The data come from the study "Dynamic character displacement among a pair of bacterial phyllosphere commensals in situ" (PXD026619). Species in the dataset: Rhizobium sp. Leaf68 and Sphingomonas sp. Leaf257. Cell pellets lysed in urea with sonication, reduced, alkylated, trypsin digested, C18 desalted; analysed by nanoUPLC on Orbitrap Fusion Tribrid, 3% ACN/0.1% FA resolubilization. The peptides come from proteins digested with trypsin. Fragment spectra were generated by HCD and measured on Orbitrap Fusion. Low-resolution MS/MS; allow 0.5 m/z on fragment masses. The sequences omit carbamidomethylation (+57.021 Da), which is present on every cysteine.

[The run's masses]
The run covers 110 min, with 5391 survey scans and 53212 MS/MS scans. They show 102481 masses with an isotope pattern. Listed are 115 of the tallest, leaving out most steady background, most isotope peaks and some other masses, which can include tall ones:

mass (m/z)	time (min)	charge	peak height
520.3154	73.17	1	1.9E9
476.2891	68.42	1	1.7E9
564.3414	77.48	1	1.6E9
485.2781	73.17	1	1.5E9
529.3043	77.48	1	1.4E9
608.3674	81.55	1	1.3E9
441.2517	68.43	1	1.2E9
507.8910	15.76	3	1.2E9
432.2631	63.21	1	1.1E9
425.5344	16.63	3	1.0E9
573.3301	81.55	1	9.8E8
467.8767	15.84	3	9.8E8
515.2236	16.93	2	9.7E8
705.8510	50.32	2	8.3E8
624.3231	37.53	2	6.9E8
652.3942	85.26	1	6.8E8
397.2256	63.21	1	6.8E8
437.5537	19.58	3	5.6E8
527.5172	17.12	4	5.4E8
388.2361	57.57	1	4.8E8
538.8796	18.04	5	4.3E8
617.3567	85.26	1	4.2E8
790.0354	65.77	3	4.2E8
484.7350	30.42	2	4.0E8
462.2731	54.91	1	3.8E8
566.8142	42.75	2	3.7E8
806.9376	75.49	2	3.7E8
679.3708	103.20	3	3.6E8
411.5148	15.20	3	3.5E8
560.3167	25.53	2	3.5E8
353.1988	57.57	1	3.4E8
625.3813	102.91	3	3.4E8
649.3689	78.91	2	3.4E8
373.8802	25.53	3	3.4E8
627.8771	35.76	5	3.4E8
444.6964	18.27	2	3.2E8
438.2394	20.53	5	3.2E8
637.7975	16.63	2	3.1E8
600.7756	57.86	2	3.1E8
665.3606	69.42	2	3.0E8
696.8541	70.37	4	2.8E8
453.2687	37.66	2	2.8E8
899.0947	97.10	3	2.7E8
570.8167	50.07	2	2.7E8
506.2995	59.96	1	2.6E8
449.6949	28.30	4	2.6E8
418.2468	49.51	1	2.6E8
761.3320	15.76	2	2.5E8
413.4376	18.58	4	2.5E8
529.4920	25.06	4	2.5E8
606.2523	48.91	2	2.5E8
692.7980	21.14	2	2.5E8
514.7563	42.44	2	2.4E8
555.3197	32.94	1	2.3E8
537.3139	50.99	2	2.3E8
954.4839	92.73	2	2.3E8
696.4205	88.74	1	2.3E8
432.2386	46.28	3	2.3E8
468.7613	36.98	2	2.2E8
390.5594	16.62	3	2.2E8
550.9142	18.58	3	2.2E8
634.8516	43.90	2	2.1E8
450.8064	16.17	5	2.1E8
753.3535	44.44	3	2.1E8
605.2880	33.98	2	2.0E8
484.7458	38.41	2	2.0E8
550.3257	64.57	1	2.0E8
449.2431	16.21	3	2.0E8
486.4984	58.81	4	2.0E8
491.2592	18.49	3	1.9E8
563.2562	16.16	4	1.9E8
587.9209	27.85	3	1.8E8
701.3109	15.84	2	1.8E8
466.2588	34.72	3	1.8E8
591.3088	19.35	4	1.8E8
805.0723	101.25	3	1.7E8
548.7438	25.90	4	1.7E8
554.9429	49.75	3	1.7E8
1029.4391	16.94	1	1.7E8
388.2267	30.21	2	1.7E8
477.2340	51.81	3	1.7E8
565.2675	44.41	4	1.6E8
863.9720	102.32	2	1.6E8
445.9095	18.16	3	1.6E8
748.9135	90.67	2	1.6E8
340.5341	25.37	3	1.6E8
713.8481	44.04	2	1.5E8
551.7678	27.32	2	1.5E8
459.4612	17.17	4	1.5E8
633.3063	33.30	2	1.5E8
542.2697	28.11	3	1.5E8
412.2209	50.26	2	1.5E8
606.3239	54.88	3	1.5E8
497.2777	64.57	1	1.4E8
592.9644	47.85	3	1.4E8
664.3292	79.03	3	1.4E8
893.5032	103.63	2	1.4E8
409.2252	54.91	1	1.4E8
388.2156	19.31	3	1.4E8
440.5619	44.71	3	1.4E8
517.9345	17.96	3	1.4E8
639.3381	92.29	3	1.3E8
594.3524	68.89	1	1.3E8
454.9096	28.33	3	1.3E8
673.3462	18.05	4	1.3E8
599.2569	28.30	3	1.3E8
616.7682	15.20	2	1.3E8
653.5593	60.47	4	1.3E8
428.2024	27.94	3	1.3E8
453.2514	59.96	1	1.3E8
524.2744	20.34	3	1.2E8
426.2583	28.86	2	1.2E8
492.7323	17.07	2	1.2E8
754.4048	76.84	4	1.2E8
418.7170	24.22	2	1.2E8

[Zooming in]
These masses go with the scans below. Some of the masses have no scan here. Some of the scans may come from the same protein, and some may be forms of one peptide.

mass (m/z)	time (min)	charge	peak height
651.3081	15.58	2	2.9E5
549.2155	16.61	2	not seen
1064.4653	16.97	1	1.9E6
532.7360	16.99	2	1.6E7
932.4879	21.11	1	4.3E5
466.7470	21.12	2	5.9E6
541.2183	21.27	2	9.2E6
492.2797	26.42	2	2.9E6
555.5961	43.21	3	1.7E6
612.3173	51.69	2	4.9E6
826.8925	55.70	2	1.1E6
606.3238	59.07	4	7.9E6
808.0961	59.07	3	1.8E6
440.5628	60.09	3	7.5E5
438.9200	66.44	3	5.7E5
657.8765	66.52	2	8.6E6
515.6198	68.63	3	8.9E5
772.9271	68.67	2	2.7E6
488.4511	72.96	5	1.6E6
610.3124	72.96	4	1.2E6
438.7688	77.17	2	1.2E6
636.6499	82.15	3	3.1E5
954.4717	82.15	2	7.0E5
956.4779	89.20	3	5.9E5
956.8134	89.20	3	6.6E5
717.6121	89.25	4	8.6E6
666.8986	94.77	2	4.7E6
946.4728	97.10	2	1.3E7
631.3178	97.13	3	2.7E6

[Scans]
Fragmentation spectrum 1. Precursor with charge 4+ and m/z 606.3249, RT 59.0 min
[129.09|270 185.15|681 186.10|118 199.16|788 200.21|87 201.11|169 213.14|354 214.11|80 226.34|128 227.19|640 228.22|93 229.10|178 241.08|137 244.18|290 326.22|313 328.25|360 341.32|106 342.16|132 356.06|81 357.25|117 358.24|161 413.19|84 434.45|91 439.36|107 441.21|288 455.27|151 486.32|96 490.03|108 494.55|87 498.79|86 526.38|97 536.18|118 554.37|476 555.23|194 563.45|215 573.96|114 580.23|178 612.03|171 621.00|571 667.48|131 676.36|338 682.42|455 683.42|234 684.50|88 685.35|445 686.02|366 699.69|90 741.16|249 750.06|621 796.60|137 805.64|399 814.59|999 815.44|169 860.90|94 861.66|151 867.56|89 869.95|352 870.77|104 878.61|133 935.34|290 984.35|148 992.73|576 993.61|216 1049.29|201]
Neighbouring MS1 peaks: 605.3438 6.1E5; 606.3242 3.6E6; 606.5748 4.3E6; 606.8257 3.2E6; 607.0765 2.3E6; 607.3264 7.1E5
Fragment annotation: 814.59 y14^2; 199.16 a2; 227.19 b2; 750.06 y13^2; 992.73 y17^2; 621.00 y11^2; 554.37 b5; 682.42 y6; 685.35 y12^2; 326.22 b3; 244.18 y2; 129.09 y1-H2O; 683.42 y6 M+1; 563.45 y10^2; 1049.29 y18^2; 555.23 b5 M+1; 358.24 y3; 878.61 y15^2; 667.48 b6; 439.36 b4; 526.38 a5; 486.32 y4; 434.45 y8^2; 867.56 y8; 498.79 y9^2
Matches:
1. ILVIDLQEEEDEEGKPVKNPK (confidence 0.99)

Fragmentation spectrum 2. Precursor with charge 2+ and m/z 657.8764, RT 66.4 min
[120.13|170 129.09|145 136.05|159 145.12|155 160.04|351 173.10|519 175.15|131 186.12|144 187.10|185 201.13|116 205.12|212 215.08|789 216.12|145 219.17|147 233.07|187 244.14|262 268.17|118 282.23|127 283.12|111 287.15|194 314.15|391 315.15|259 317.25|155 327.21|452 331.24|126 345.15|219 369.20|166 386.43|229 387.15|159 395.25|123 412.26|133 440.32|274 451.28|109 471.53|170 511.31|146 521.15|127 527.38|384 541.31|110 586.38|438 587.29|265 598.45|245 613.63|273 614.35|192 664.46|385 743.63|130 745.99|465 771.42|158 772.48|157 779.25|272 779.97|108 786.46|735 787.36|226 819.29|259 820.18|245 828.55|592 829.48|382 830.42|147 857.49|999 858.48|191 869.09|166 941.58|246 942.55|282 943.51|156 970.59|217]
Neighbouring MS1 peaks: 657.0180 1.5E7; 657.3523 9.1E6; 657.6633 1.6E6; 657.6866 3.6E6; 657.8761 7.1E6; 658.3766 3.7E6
Fragment annotation: 857.49 y9; 786.46 y8; 173.10 b2; 327.21 b4-H2O; 586.38 b7; 527.38 y5; 440.32 b5-H2O; 244.14 b3; 598.45 y6; 787.36 y8 M+1; 345.15 b4; 970.59 y10; 858.48 y9 M+1; 145.12 a2; 317.25 y3; 511.31 b6-H2O; 129.09 y1-H2O; 412.26 y4-H2O
Matches:
1. TAATIAGMAPIAVK (confidence 0.99)

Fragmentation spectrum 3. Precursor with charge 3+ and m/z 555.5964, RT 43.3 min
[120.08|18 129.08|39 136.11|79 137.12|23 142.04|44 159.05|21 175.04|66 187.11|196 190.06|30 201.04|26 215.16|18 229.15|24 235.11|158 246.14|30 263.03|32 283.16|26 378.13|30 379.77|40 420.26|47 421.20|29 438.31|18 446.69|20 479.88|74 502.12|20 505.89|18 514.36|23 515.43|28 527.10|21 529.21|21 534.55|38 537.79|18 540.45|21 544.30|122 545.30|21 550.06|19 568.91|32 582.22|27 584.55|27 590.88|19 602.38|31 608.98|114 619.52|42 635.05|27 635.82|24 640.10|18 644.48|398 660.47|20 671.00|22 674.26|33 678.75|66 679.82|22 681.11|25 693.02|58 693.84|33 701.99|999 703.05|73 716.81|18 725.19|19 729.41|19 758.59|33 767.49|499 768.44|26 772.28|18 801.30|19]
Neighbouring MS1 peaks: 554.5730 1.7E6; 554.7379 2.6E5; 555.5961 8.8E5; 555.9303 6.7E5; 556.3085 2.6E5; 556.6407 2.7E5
Fragment annotation: 701.99 y13^2; 767.49 y14^2; 644.48 y12^2; 235.11 a2; 544.30 y10^2; 608.98 y11^2; 479.88 y9^2; 175.04 y1; 379.77 y7^2; 263.03 b2; 602.38 y6; 246.14 y2; 378.13 b3; 515.43 y5
Matches:
1. MMDAEEAERSGLVAR (confidence 0.99)

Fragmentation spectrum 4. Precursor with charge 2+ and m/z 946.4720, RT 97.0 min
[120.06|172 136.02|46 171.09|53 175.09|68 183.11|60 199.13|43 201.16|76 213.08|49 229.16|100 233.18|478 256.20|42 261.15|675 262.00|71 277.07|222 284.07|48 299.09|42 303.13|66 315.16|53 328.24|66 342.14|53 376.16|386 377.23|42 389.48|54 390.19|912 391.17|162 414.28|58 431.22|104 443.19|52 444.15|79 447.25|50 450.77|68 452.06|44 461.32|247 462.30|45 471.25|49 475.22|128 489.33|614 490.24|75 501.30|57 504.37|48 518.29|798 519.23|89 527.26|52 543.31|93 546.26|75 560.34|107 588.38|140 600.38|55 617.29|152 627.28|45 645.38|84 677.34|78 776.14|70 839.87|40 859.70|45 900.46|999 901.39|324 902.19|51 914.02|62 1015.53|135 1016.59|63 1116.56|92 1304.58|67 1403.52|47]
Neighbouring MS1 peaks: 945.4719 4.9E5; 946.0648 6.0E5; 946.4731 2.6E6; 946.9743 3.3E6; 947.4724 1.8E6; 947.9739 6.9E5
Fragment annotation: 900.46 y7; 390.19 b3; 518.29 y4; 261.15 b2; 489.33 b4; 233.18 a2; 901.39 y7 M+1; 461.32 a4; 120.06 immonium F; 391.17 b3 M+1; 617.29 y5; 588.38 b5; 1015.53 y8; 560.34 a5; 431.22 y3; 1116.56 y9; 519.23 y4 M+1; 645.38 b6; 490.24 b4 M+1; 175.09 y1; 1304.58 y11; 303.13 y2; 1016.59 y8 M+1; 414.28 y3-NH3; 501.30 y4-NH3; 600.38 y5-NH3; 471.25 b4-H2O; 627.28 b6-H2O
Matches:
1. LFEVVGMTDPWVSQQR (confidence 0.99)

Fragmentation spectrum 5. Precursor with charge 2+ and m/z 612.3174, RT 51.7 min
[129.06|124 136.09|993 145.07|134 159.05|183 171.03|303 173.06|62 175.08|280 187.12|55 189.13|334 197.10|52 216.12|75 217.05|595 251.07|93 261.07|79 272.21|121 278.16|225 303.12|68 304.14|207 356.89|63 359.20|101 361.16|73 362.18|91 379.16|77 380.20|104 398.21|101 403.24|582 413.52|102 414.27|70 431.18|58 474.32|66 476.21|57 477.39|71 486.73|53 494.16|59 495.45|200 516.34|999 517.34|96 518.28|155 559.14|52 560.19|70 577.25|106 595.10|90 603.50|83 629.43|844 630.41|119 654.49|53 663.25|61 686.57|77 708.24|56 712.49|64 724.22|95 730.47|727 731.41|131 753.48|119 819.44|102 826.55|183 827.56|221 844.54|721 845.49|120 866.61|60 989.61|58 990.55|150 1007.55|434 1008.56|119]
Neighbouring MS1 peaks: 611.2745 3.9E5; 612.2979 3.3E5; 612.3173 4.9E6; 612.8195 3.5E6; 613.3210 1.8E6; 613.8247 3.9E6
Fragment annotation: 516.34 y4; 136.09 immonium Y; 629.43 y5; 730.47 y6; 844.54 y7; 217.05 b2; 403.24 y3; 1007.55 y8; 189.13 a2; 175.08 y1; 827.56 y7-NH3; 304.14 y2; 495.45 y8-H2O^2; 826.55 y7-H2O; 990.55 y8-NH3; 731.41 y6 M+1; 845.49 y7 M+1; 1008.56 y8 M+1; 630.41 y5 M+1; 577.25 b5-H2O; 380.20 b3; 517.34 y4 M+1; 362.18 b3-H2O; 595.10 b5; 603.50 precursor-H2O^2; 712.49 y6-H2O; 494.16 b4; 989.61 y8-H2O; 476.21 b4-H2O; 708.24 b6
Matches:
1. TDYNTLIVER (confidence 0.99)

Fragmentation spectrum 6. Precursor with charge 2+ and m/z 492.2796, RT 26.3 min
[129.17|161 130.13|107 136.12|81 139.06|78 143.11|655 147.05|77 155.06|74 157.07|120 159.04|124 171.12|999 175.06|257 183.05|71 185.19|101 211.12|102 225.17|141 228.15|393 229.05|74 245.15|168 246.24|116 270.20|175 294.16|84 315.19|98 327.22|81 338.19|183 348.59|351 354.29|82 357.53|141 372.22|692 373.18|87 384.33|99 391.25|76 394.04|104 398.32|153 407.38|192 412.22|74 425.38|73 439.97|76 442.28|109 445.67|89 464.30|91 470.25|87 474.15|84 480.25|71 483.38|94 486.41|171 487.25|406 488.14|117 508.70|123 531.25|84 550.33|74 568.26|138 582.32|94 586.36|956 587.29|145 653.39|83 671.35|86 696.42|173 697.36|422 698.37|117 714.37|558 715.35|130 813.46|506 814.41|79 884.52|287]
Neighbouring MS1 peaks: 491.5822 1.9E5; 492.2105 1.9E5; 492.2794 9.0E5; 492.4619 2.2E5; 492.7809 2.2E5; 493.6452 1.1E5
Fragment annotation: 171.12 b2; 586.36 y6; 372.22 y4; 143.11 a2; 714.37 y7; 813.46 y8; 697.36 y7-NH3; 487.25 y5; 884.52 y9; 407.38 y8^2; 270.20 b3; 696.42 y7-H2O; 129.17 y1-H2O; 398.32 b4; 587.29 y6 M+1; 715.35 y7 M+1; 488.14 y5 M+1; 698.37 y7-NH3 M+1; 315.19 y3; 483.38 precursor-H2O^2; 373.18 y4 M+1; 470.25 y5-NH3; 354.29 y4-H2O; 814.41 y8 M+1; 147.05 y1; 480.25 b5-NH3
Matches:
1. VAVQVDGPAK (confidence 0.99)

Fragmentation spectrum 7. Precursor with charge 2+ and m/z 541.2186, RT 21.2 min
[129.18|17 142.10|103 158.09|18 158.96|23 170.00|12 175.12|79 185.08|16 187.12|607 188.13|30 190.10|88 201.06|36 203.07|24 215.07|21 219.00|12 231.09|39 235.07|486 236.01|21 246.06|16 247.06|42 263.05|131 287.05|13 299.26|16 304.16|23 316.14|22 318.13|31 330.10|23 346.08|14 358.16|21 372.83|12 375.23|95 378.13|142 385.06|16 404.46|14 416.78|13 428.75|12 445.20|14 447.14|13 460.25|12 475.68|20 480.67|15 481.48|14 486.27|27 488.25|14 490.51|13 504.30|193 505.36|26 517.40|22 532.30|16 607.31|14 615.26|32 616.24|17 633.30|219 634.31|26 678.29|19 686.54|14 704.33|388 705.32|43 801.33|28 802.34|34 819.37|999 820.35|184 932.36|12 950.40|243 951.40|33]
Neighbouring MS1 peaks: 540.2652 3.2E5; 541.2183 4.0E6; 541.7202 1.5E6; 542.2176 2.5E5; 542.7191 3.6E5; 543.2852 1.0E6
Compared with scan 3, the neutral mass is about 583.34 Da lighter. The peaks in common include that scan's b2, b3 and y1. Moved by the same mass, divided by the ion's charge: scan 3's y14^2 to 475.68 (y8^2 here).
Fragment annotation: 819.37 y7; 235.07 a2; 704.33 y6; 950.40 y8; 633.30 y5; 504.30 y4; 820.35 y7 M+1; 378.13 b3; 263.05 b2; 375.23 y3; 175.12 y1; 705.32 y6 M+1; 802.34 y7-NH3; 951.40 y8 M+1; 615.26 y5-H2O; 801.33 y7-H2O; 486.27 y4-H2O; 505.36 y4 M+1; 634.31 y5 M+1; 304.16 y2; 358.16 y3-NH3; 475.68 y8^2
Matches:
1. MMDAEEAER (confidence 0.99)

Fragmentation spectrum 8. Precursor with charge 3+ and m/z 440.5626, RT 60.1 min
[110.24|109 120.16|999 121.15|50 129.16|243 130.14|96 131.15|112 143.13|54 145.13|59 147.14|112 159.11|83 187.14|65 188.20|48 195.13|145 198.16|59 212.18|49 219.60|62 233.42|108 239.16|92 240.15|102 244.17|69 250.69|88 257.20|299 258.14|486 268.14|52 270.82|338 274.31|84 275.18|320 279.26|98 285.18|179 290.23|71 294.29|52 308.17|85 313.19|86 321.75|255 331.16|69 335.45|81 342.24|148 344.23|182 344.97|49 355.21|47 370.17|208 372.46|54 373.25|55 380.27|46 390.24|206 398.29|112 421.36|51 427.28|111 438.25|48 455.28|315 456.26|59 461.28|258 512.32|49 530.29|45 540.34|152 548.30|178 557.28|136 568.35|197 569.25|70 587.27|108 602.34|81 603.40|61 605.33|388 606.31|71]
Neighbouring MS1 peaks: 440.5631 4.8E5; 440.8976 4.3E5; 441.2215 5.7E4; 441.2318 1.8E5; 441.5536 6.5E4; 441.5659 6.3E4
Fragment annotation: 120.16 immonium F; 258.14 y2-NH3; 605.33 y6; 275.18 y2; 455.28 b4; 257.20 y2-H2O; 461.28 y4; 129.16 y1-H2O; 370.17 a3; 390.24 y3; 568.35 b5; 548.30 y5; 540.34 a5; 398.29 b3; 147.14 y1; 427.28 a4; 110.24 immonium H; 587.27 b11^2 or y6-H2O; 606.31 y6 M+1; 569.25 b5 M+1; 456.26 b4 M+1; 380.27 b3-H2O
Matches:
1. LFHGLFGSADQK (confidence 0.99)

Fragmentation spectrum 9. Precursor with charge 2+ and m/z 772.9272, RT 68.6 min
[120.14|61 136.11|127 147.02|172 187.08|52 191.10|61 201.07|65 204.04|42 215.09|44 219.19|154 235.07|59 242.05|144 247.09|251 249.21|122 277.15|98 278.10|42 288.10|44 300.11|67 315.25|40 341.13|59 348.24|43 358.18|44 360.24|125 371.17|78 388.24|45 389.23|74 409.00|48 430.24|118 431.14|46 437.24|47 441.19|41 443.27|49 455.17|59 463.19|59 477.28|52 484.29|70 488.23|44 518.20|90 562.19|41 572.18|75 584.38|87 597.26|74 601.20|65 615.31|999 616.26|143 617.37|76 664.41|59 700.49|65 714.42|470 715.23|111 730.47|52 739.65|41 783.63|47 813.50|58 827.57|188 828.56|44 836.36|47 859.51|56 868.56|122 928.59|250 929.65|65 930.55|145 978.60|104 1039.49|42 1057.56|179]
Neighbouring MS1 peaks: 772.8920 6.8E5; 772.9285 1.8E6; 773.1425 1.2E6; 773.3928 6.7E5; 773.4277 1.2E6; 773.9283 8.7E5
Fragment annotation: 615.31 y6; 714.42 y7; 247.09 b2; 928.59 y9; 827.57 y8; 1057.56 y10; 219.19 a2; 930.55 b8; 616.26 y6 M+1; 360.24 y3 or b3; 715.23 y7 M+1; 518.20 y5; 584.38 y11-H2O^2; 617.37 b5; 597.26 y6-H2O; 929.65 y9 M+1; 700.49 b6-H2O; 120.14 immonium F; 813.50 b7-H2O; 828.56 y8 M+1; 488.23 b4; 1039.49 y10-H2O
Matches:
1. VFLQETIVPSAANR (confidence 0.99)

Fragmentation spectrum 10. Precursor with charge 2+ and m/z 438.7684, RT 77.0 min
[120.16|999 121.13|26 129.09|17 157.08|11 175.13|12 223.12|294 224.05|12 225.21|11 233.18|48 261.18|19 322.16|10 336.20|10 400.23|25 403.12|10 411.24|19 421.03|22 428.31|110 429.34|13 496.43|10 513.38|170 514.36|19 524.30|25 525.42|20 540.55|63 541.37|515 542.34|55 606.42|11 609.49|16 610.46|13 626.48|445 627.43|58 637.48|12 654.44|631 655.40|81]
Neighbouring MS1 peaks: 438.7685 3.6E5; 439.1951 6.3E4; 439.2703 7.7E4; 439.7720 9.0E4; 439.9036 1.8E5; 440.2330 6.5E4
Fragment annotation: 120.16 immonium F; 654.44 b6; 541.37 b5; 223.12 y2; 513.38 a5; 428.31 b4; 655.40 b6 M+1; 542.34 b5 M+1; 524.30 b5-NH3; 400.23 a4; 429.34 b4 M+1
Matches:
1. RLSAILFG (confidence 0.90)

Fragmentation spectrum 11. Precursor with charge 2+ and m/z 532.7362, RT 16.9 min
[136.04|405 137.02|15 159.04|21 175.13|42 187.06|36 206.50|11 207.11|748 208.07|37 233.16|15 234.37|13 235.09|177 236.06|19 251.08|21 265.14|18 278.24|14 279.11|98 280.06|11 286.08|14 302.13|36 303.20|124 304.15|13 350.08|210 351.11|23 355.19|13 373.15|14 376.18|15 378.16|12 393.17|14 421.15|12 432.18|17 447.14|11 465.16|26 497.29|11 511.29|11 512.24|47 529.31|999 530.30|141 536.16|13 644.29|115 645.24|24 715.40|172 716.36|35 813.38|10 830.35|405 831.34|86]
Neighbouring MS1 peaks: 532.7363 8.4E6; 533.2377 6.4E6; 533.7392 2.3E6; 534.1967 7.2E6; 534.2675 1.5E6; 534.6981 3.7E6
Fragment annotation: 529.31 y4; 207.11 a2; 136.04 immonium Y; 830.35 y7; 350.08 b3; 235.09 b2; 715.40 y6; 530.30 y4 M+1; 303.20 y2; 644.29 y5; 831.34 y7 M+1; 512.24 y4-NH3; 175.13 y1; 716.36 y6 M+1; 645.24 y5 M+1; 351.11 b3 M+1
Matches:
1. AYDADPEQR (confidence 0.99)

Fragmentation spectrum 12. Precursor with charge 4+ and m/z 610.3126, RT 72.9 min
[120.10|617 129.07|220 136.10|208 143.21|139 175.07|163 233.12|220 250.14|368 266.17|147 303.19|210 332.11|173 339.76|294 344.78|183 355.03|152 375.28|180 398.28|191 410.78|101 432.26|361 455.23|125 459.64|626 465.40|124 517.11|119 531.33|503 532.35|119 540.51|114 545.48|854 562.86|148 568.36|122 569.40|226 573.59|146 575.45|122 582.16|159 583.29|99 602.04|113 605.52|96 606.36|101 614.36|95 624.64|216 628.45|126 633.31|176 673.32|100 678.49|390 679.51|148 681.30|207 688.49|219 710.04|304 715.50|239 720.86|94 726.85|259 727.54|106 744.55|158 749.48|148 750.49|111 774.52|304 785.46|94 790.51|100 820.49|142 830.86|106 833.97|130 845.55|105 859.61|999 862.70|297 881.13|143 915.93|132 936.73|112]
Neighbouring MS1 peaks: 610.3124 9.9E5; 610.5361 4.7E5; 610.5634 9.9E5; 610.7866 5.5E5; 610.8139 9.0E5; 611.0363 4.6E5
Compared with scan 8, this peptide measures about 1118.56 Da heavier. Recurring here: that scan's b3, b4 and b5.
Fragment annotation: 859.61 b8; 120.10 immonium F; 531.33 y4; 678.49 y5; 432.26 y3; 862.70 y16^2; 715.50 b6; 233.12 a2; 624.64 y17^3 or y11-H2O^2; 303.19 y2; 398.28 b3; 633.31 y11^2; 175.07 y1; 744.55 b14^2 or a7; 679.51 y5 M+1; 749.48 y6; 881.13 b17^2; 820.49 y7; 833.97 y15^2; 455.23 b4; 568.36 b5; 532.35 y4 M+1; 845.55 b16^2; 790.51 y14^2
Matches:
1. LFHGLFGSADQKEGMAAFVEKR (confidence 0.99)

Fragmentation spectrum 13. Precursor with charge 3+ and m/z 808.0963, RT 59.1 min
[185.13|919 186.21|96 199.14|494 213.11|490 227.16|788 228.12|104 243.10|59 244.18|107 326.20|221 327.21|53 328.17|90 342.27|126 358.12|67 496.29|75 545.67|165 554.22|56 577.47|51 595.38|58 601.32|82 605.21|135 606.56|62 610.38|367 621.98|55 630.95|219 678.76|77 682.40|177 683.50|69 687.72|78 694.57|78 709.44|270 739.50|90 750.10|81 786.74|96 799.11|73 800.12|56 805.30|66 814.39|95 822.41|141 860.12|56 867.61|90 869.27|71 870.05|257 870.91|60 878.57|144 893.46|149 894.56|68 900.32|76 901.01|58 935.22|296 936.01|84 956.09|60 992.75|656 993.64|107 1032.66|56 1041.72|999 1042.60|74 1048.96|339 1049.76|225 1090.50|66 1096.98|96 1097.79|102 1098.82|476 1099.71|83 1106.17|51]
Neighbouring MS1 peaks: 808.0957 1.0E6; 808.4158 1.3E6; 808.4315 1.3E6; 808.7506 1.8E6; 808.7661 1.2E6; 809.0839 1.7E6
The same neutral mass as scan 1, at another charge and at about the same time. Shared peaks include that scan's y3, y6, y8, y13^2, y14^2, y15^2, y17^2 and y18^2.
Fragment annotation: 227.16 b2; 992.75 y17^2; 199.14 a2; 1098.82 y19^2; 1048.96 y18^2; 935.22 y16^2; 326.20 b3; 682.40 y6; 878.57 y15^2; 244.18 y2; 814.39 y14^2; 867.61 y8; 750.10 y13^2; 683.50 y6 M+1; 358.12 y3
Matches:
1. ILVIDLQEEEDEEGKPVKNPK (confidence 0.99)

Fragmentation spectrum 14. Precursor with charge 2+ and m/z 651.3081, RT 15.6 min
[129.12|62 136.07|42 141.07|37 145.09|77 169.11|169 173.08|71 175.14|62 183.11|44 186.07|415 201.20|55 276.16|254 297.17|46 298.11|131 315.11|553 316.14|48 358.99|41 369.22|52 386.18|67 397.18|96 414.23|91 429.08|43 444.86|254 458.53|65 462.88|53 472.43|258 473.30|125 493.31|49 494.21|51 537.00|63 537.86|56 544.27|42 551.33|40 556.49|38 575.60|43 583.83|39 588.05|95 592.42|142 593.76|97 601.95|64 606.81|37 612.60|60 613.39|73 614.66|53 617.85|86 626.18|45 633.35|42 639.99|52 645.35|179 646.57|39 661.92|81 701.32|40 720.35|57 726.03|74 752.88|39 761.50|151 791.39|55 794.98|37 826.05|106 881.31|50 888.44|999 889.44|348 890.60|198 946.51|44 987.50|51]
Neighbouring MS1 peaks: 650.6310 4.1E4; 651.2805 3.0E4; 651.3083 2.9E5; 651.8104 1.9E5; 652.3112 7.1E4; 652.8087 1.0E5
Fragment annotation: 888.44 y9; 315.11 b3; 186.07 b2; 889.44 y9 M+1; 444.86 y9^2; 276.16 y2; 169.11 b2-NH3; 592.42 y6; 298.11 b3-NH3; 397.18 b4-NH3; 414.23 b4; 386.18 a4; 175.14 y1; 720.35 y7; 791.39 y8; 987.50 y10; 493.31 b5-H2O; 297.17 b3-H2O
Matches:
1. GQEVPAQGSGDTR (confidence 0.99)

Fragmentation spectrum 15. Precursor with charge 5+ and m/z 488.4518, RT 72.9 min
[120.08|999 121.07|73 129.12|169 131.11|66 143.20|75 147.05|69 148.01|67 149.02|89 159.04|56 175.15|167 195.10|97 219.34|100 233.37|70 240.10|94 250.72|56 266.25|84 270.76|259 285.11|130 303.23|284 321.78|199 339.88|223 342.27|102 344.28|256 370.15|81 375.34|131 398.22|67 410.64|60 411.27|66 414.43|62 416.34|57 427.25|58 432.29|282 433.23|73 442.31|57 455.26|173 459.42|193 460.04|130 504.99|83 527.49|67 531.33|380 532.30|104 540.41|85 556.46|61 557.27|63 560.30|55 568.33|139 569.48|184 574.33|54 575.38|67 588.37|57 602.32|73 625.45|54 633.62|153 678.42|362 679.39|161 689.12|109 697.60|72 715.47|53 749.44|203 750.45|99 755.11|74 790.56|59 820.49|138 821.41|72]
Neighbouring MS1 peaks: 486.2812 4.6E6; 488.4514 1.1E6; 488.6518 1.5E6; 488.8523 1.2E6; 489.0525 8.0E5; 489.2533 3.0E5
The same neutral mass as scan 12, in a different charge state and at about the same time. The peaks in common include scan 12's y2, y3, y4, y5, y6, y7, y11^2 and y14^2.
Fragment annotation: 120.08 immonium F; 531.33 y4; 678.42 y5; 303.23 y2; 432.29 y3; 339.88 y5^2; 749.44 y6; 569.48 y10^2 or y16-H2O^3; 455.26 b4; 175.15 y1; 679.39 y5 M+1; 633.62 y11^2; 568.33 b5; 820.49 y7; 375.34 y6^2; 532.30 y4 M+1; 750.45 y6 M+1; 540.41 b15^3 or a5; 266.25 y4^2; 504.99 y9^2; 370.15 a3; 433.23 y3 M+1; 821.41 y7 M+1; 398.22 b3; 790.56 y14^2; 427.25 a4; 715.47 b6
Matches:
1. LFHGLFGSADQKEGMAAFVEKR (confidence 0.99)

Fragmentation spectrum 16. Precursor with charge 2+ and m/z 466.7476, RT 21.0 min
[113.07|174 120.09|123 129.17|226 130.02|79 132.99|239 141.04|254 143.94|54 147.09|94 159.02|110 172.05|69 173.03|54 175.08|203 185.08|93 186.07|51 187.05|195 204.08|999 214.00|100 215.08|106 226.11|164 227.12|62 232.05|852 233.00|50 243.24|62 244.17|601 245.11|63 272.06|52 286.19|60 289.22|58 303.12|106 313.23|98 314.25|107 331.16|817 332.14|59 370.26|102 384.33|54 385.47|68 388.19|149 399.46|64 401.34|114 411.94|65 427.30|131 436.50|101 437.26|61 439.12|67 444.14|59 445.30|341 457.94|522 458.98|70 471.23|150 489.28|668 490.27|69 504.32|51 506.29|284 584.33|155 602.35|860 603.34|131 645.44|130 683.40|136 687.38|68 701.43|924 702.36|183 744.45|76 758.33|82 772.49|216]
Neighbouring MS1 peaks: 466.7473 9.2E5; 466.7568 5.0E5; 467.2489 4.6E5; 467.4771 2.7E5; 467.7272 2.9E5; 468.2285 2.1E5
Fragment annotation: 204.08 a2; 701.43 y7; 602.35 y6; 232.05 b2; 331.16 y3 or b3; 489.28 y5; 244.17 y2; 457.94 precursor-H2O^2; 132.99 a1; 129.17 y1-H2O; 772.49 y8; 702.36 y7 M+1; 226.11 y2-H2O; 584.33 b6-H2O or y6-H2O; 471.23 y5-H2O; 388.19 y4; 683.40 y7-H2O; 603.34 y6 M+1; 303.12 a3; 370.26 y4-H2O; 214.00 b2-H2O; 313.23 y3-H2O or b3-H2O; 147.09 y1; 490.27 y5 M+1; 444.14 b4
Matches:
1. CAVITGSPK (confidence 0.99)

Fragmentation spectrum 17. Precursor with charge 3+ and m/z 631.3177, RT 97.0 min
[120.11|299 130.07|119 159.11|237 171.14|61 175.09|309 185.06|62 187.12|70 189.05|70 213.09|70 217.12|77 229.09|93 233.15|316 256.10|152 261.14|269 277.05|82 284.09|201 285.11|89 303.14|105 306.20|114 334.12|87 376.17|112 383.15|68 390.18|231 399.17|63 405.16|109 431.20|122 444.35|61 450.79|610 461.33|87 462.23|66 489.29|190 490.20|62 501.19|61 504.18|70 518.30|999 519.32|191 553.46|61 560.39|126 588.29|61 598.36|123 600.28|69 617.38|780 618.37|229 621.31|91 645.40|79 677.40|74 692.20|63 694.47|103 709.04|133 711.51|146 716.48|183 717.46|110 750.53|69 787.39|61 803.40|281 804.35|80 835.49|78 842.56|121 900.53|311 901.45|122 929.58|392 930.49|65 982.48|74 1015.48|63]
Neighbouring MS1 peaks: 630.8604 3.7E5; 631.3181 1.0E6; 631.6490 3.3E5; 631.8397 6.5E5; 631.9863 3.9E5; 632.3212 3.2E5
Same neutral mass as scan 4, in a different charge state and at about the same time. Shared peaks include scan 4's b6, y1, y2, y3, y4, y5, y7 and y8.
Fragment annotation: 518.30 y4; 617.38 y5; 450.79 y7^2; 233.15 a2; 900.53 y7; 175.09 y1; 120.11 immonium F; 803.40 y6; 261.14 b2; 159.11 immonium W; 390.18 b3; 618.37 y5 M+1; 519.32 y4 M+1; 489.29 b4; 901.45 y7 M+1; 431.20 y3; 303.14 y2; 804.35 y6 M+1; 645.40 b6; 600.28 y5-NH3; 1015.48 y8; 490.20 b4 M+1; 501.19 y4-NH3; 588.29 b5
Matches:
1. LFEVVGMTDPWVSQQR (confidence 0.99)

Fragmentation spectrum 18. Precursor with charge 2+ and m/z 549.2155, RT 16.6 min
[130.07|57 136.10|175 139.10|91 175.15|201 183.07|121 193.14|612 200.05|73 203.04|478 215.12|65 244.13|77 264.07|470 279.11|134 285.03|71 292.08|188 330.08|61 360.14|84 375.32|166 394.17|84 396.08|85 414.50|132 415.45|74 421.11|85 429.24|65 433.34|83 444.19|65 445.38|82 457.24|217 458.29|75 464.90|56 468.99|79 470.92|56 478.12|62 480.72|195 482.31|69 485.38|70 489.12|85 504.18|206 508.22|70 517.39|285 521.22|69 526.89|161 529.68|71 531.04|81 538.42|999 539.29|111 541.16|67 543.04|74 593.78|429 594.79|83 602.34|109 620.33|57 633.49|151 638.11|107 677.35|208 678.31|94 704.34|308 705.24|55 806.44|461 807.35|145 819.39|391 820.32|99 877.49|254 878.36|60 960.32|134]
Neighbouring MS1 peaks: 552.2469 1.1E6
Relative to scan 7, the neutral mass is about 15.99 Da heavier. The peaks in common include that scan's y1, y3, y4, y5, y6 and y7. Shifted by that mass: that scan's b2 to 279.11, b3 to 394.17.
Fragment annotation: 819.39 y7; 704.34 y6; 504.18 y4; 175.15 y1; 375.32 y3; 633.49 y5; 279.11 b2; 820.32 y7 M+1; 394.17 b3
Matches:
1. M(+15.99)MDAEEAER (confidence 0.80)
2. MM(+15.99)DAEEAER (confidence 0.20)
Positional isomers that this scan does not fully resolve.

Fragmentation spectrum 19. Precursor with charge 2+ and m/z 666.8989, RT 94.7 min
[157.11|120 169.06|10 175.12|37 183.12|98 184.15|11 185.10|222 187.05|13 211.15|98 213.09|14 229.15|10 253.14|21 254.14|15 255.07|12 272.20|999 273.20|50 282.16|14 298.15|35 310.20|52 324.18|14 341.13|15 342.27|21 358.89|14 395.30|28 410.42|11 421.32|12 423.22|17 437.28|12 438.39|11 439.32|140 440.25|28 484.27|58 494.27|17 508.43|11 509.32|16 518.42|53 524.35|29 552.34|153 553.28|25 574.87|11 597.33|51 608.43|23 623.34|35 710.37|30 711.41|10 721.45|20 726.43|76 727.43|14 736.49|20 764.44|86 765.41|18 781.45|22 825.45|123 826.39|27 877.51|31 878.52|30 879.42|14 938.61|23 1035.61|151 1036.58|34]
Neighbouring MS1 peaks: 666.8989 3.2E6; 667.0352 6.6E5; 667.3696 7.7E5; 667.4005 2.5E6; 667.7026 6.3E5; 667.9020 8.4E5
Fragment annotation: 272.20 y2; 185.10 b2; 1035.61 y9; 825.45 y7; 157.11 a2 or y1-H2O; 726.43 y6; 484.27 y4; 518.42 y9^2; 597.33 y5; 175.12 y1; 298.15 b3; 1036.58 y9 M+1; 395.30 b4; 826.39 y7 M+1; 938.61 y8; 736.49 b7; 727.43 y6 M+1
Matches:
1. AILPIVEIPDPR (confidence 0.99)

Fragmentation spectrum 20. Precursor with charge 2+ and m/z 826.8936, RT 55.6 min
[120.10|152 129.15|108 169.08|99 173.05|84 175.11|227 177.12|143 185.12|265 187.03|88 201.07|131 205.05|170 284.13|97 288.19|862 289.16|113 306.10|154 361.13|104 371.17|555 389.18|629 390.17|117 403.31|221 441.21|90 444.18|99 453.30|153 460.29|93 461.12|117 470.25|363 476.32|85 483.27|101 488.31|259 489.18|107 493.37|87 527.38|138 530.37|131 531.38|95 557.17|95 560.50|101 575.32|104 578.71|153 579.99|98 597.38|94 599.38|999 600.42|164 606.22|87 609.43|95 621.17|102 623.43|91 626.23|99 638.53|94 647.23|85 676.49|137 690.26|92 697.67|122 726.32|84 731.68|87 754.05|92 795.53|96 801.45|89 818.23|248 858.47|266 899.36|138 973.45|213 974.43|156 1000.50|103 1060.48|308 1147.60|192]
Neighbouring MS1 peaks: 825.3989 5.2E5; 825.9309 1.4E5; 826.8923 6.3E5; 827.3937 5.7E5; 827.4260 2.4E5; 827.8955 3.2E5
Fragment annotation: 599.38 y5; 288.19 y2; 389.18 b4-H2O; 1060.48 y10; 858.47 y8; 488.31 b5-H2O; 175.11 y1; 403.31 y3; 973.45 y9; 1147.60 y11; 205.05 b2; 600.42 y5 M+1; 974.43 y9 M+1; 306.10 b3; 120.10 immonium F; 177.12 a2; 390.17 b4-H2O M+1; 489.18 b5-H2O M+1; 575.32 b6-H2O; 801.45 y7; 187.03 b2-H2O
Matches:
1. GFTTVSSDGSDPVDIR (confidence 0.99)

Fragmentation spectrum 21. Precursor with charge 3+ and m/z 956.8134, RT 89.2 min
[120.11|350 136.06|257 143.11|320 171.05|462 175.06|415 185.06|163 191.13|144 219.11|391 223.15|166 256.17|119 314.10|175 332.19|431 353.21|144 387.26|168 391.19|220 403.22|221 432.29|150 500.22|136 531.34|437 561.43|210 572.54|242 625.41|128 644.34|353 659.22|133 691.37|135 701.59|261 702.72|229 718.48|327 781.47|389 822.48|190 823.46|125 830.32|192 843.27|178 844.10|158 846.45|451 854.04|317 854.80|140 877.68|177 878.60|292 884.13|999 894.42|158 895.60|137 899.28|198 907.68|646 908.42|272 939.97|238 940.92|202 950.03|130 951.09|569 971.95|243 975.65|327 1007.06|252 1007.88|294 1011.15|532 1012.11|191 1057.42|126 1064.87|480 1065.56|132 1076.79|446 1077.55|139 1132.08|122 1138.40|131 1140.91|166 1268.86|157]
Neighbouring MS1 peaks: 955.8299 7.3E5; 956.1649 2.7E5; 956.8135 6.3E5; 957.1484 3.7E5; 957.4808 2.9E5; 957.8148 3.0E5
Fragment annotation: 884.13 y26^3; 907.68 y27^3; 1011.15 y20^2; 846.45 y25^3; 1076.79 y21^2; 531.34 y5; 332.19 b3; 175.06 y1; 219.11 b2; 781.47 y7; 644.34 y6; 120.11 immonium F; 975.65 y19^2; 718.48 y14^2; 854.04 y16^2; 939.97 y18^2; 403.22 b4; 391.19 y7^2; 561.43 y10^2; 822.48 y24^3; 1140.91 y22^2; 894.42 y8; 1268.86 y25^2; 432.29 y4; 191.13 a2; 500.22 b5-NH3
Matches:
1. FALANAQMAAGDRDGAADNLLHIVAADR with an M+1 precursor (confidence 0.98)

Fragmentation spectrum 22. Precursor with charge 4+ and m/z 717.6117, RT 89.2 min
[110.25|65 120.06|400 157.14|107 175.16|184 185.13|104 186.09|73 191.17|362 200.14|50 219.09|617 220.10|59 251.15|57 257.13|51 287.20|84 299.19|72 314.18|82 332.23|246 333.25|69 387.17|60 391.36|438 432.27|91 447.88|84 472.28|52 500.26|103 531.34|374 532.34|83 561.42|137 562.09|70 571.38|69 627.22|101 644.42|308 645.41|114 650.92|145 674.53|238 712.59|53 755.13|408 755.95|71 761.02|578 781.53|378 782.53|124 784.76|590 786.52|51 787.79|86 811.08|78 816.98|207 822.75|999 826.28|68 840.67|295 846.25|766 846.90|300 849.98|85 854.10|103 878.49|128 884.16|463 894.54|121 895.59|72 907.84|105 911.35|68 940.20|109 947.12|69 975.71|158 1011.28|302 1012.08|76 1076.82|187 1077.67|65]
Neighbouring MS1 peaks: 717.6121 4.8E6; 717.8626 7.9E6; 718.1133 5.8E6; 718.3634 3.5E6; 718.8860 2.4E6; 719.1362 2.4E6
Fragment annotation: 822.75 y24^3; 846.25 y25^3; 219.09 b2; 784.76 y23^3; 761.02 y22^3; 884.16 y26^3; 391.36 y7^2; 120.06 immonium F; 781.53 y7; 531.34 y5; 191.17 a2; 644.42 y6; 1011.28 y20^2; 332.23 b3; 674.53 y20^3; 1076.82 y21^2; 175.16 y1; 975.71 y19^2; 561.42 y10^2; 782.53 y7 M+1; 894.54 y8; 645.41 y6 M+1; 940.20 y18^2; 157.14 y1-H2O; 907.84 y27^3; 500.26 b5-NH3; 854.10 y16^2; 627.22 y18^3; 432.27 y4; 447.88 y8^2; 532.34 y5 M+1; 314.18 b3-H2O; 895.59 y8 M+1; 571.38 b6-NH3
Matches:
1. FALANAQMAAGDRDGAADNLLHIVAADR (confidence 0.99)

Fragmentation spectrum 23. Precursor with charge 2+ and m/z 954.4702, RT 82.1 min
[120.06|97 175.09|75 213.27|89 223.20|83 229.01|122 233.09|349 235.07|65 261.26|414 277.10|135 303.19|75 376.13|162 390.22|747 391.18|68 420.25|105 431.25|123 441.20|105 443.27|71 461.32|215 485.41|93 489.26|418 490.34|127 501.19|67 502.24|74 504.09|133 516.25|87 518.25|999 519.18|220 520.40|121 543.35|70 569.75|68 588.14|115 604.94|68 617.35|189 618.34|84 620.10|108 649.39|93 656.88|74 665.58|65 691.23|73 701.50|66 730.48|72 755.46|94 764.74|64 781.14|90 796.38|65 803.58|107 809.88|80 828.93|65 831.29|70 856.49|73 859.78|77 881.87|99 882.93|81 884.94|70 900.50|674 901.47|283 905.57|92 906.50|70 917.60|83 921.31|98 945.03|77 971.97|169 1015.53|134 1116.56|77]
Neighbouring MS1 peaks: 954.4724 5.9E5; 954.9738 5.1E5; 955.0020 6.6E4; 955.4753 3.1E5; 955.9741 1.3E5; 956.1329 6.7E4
Relative to scan 17, the neutral mass is about 15.99 Da heavier. Recurring here: that scan's y1, y2, y3, y4, y5, y6, y7 and y8.
Fragment annotation: 518.25 y4; 390.22 b3; 900.50 y7; 489.26 b4; 261.26 b2; 233.09 a2; 901.47 y7 M+1; 519.18 y4 M+1; 461.32 a4; 617.35 y5; 1015.53 y8; 490.34 b4 M+1; 431.25 y3; 803.58 y6; 120.06 immonium F; 618.34 y5 M+1; 1116.56 y9; 303.19 y2; 175.09 y1; 391.18 b3 M+1; 501.19 y4-NH3; 701.50 y12-H2O^2
Matches:
1. LFEVVGM(+15.99)TDPWVSQQR (confidence 0.99)

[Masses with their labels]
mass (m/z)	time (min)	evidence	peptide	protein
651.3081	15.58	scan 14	GQEVPAQGSGDTR	DUF2807 domain-containing protein (A0ABU5LRG2)
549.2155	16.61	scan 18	M(+15.99)MDAEEAER (site uncertain)	enoyl-CoA hydratase (A0A7Y7QWU9)
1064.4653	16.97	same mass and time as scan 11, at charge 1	AYDADPEQR	enoyl-CoA hydratase (A0A7Y7QWU9)
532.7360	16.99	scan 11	AYDADPEQR	enoyl-CoA hydratase (A0A7Y7QWU9)
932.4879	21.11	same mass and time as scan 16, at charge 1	CAVITGSPK	enoyl-CoA hydratase (A0A7Y7QWU9)
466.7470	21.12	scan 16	CAVITGSPK	enoyl-CoA hydratase (A0A7Y7QWU9)
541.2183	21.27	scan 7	MMDAEEAER	enoyl-CoA hydratase (A0A7Y7QWU9)
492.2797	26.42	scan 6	VAVQVDGPAK	DUF2807 domain-containing protein (A0ABU5LRG2)
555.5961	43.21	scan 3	MMDAEEAERSGLVAR	enoyl-CoA hydratase (A0A7Y7QWU9)
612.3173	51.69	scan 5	TDYNTLIVER	enoyl-CoA hydratase (A0A7Y7QWU9)
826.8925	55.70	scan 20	GFTTVSSDGSDPVDIR	DUF2807 domain-containing protein (A0ABU5LRG2)
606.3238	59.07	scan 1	ILVIDLQEEEDEEGKPVKNPK	def
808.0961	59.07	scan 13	ILVIDLQEEEDEEGKPVKNPK	def
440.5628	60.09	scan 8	LFHGLFGSADQK	enoyl-CoA hydratase (A0A7Y7QWU9)
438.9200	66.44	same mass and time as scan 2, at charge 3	TAATIAGMAPIAVK	enoyl-CoA hydratase (A0A7Y7QWU9)
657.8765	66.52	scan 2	TAATIAGMAPIAVK	enoyl-CoA hydratase (A0A7Y7QWU9)
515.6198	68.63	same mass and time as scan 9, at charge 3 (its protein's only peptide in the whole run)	VFLQETIVPSAANR	nuoH (rests on one peptide)
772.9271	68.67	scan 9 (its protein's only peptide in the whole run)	VFLQETIVPSAANR	nuoH (rests on one peptide)
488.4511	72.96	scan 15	LFHGLFGSADQKEGMAAFVEKR	enoyl-CoA hydratase (A0A7Y7QWU9)
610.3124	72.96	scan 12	LFHGLFGSADQKEGMAAFVEKR	enoyl-CoA hydratase (A0A7Y7QWU9)
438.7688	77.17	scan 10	RLSAILFG	Tetratricopeptide repeat protein (A0A7Y7QUP0)
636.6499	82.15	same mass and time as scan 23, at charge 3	LFEVVGM(+15.99)TDPWVSQQR	Tetratricopeptide repeat protein (A0A7Y7QUP0)
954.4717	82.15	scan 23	LFEVVGM(+15.99)TDPWVSQQR	Tetratricopeptide repeat protein (A0A7Y7QUP0)
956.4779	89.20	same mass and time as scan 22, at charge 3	FALANAQMAAGDRDGAADNLLHIVAADR	Tetratricopeptide repeat protein (A0A7Y7QUP0)
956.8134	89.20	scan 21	FALANAQMAAGDRDGAADNLLHIVAADR with an M+1 precursor	Tetratricopeptide repeat protein (A0A7Y7QUP0)
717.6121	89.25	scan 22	FALANAQMAAGDRDGAADNLLHIVAADR	Tetratricopeptide repeat protein (A0A7Y7QUP0)
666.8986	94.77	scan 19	AILPIVEIPDPR	def
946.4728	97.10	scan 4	LFEVVGMTDPWVSQQR	Tetratricopeptide repeat protein (A0A7Y7QUP0)
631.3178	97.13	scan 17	LFEVVGMTDPWVSQQR	Tetratricopeptide repeat protein (A0A7Y7QUP0)

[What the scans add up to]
- Scans 1, 13 and 19: 2 peptides of Peptide deformylase (def, A0ABU5LL51, Sphingomonas sanguinis). These scans cover residues 2-13 and 58-78 of its 173 residues.
- Scans 2, 3, 5, 7, 8, 11, 12, 15, 16 and 18: 8 peptides of enoyl-CoA hydratase (HKX05_15635, A0A7Y7QWU9, Sphingomonas sanguinis). These scans cover residues 2-11, 43-60, 165-179, 193-206 and 230-251 of its 258 residues.
- Scans 4, 10, 17, 21, 22 and 23: 3 peptides of Tetratricopeptide repeat protein (HKX05_11315, A0A7Y7QUP0, Sphingomonas sanguinis). These scans cover residues 233-260, 274-289 and 291-298 of its 298 residues.
- Scans 6, 14 and 20: 3 peptides of DUF2807 domain-containing protein (N4G62_10735, A0ABU5LRG2, Sphingomonas sanguinis). These scans cover residues 31-43, 49-64 and 207-216 of its 249 residues.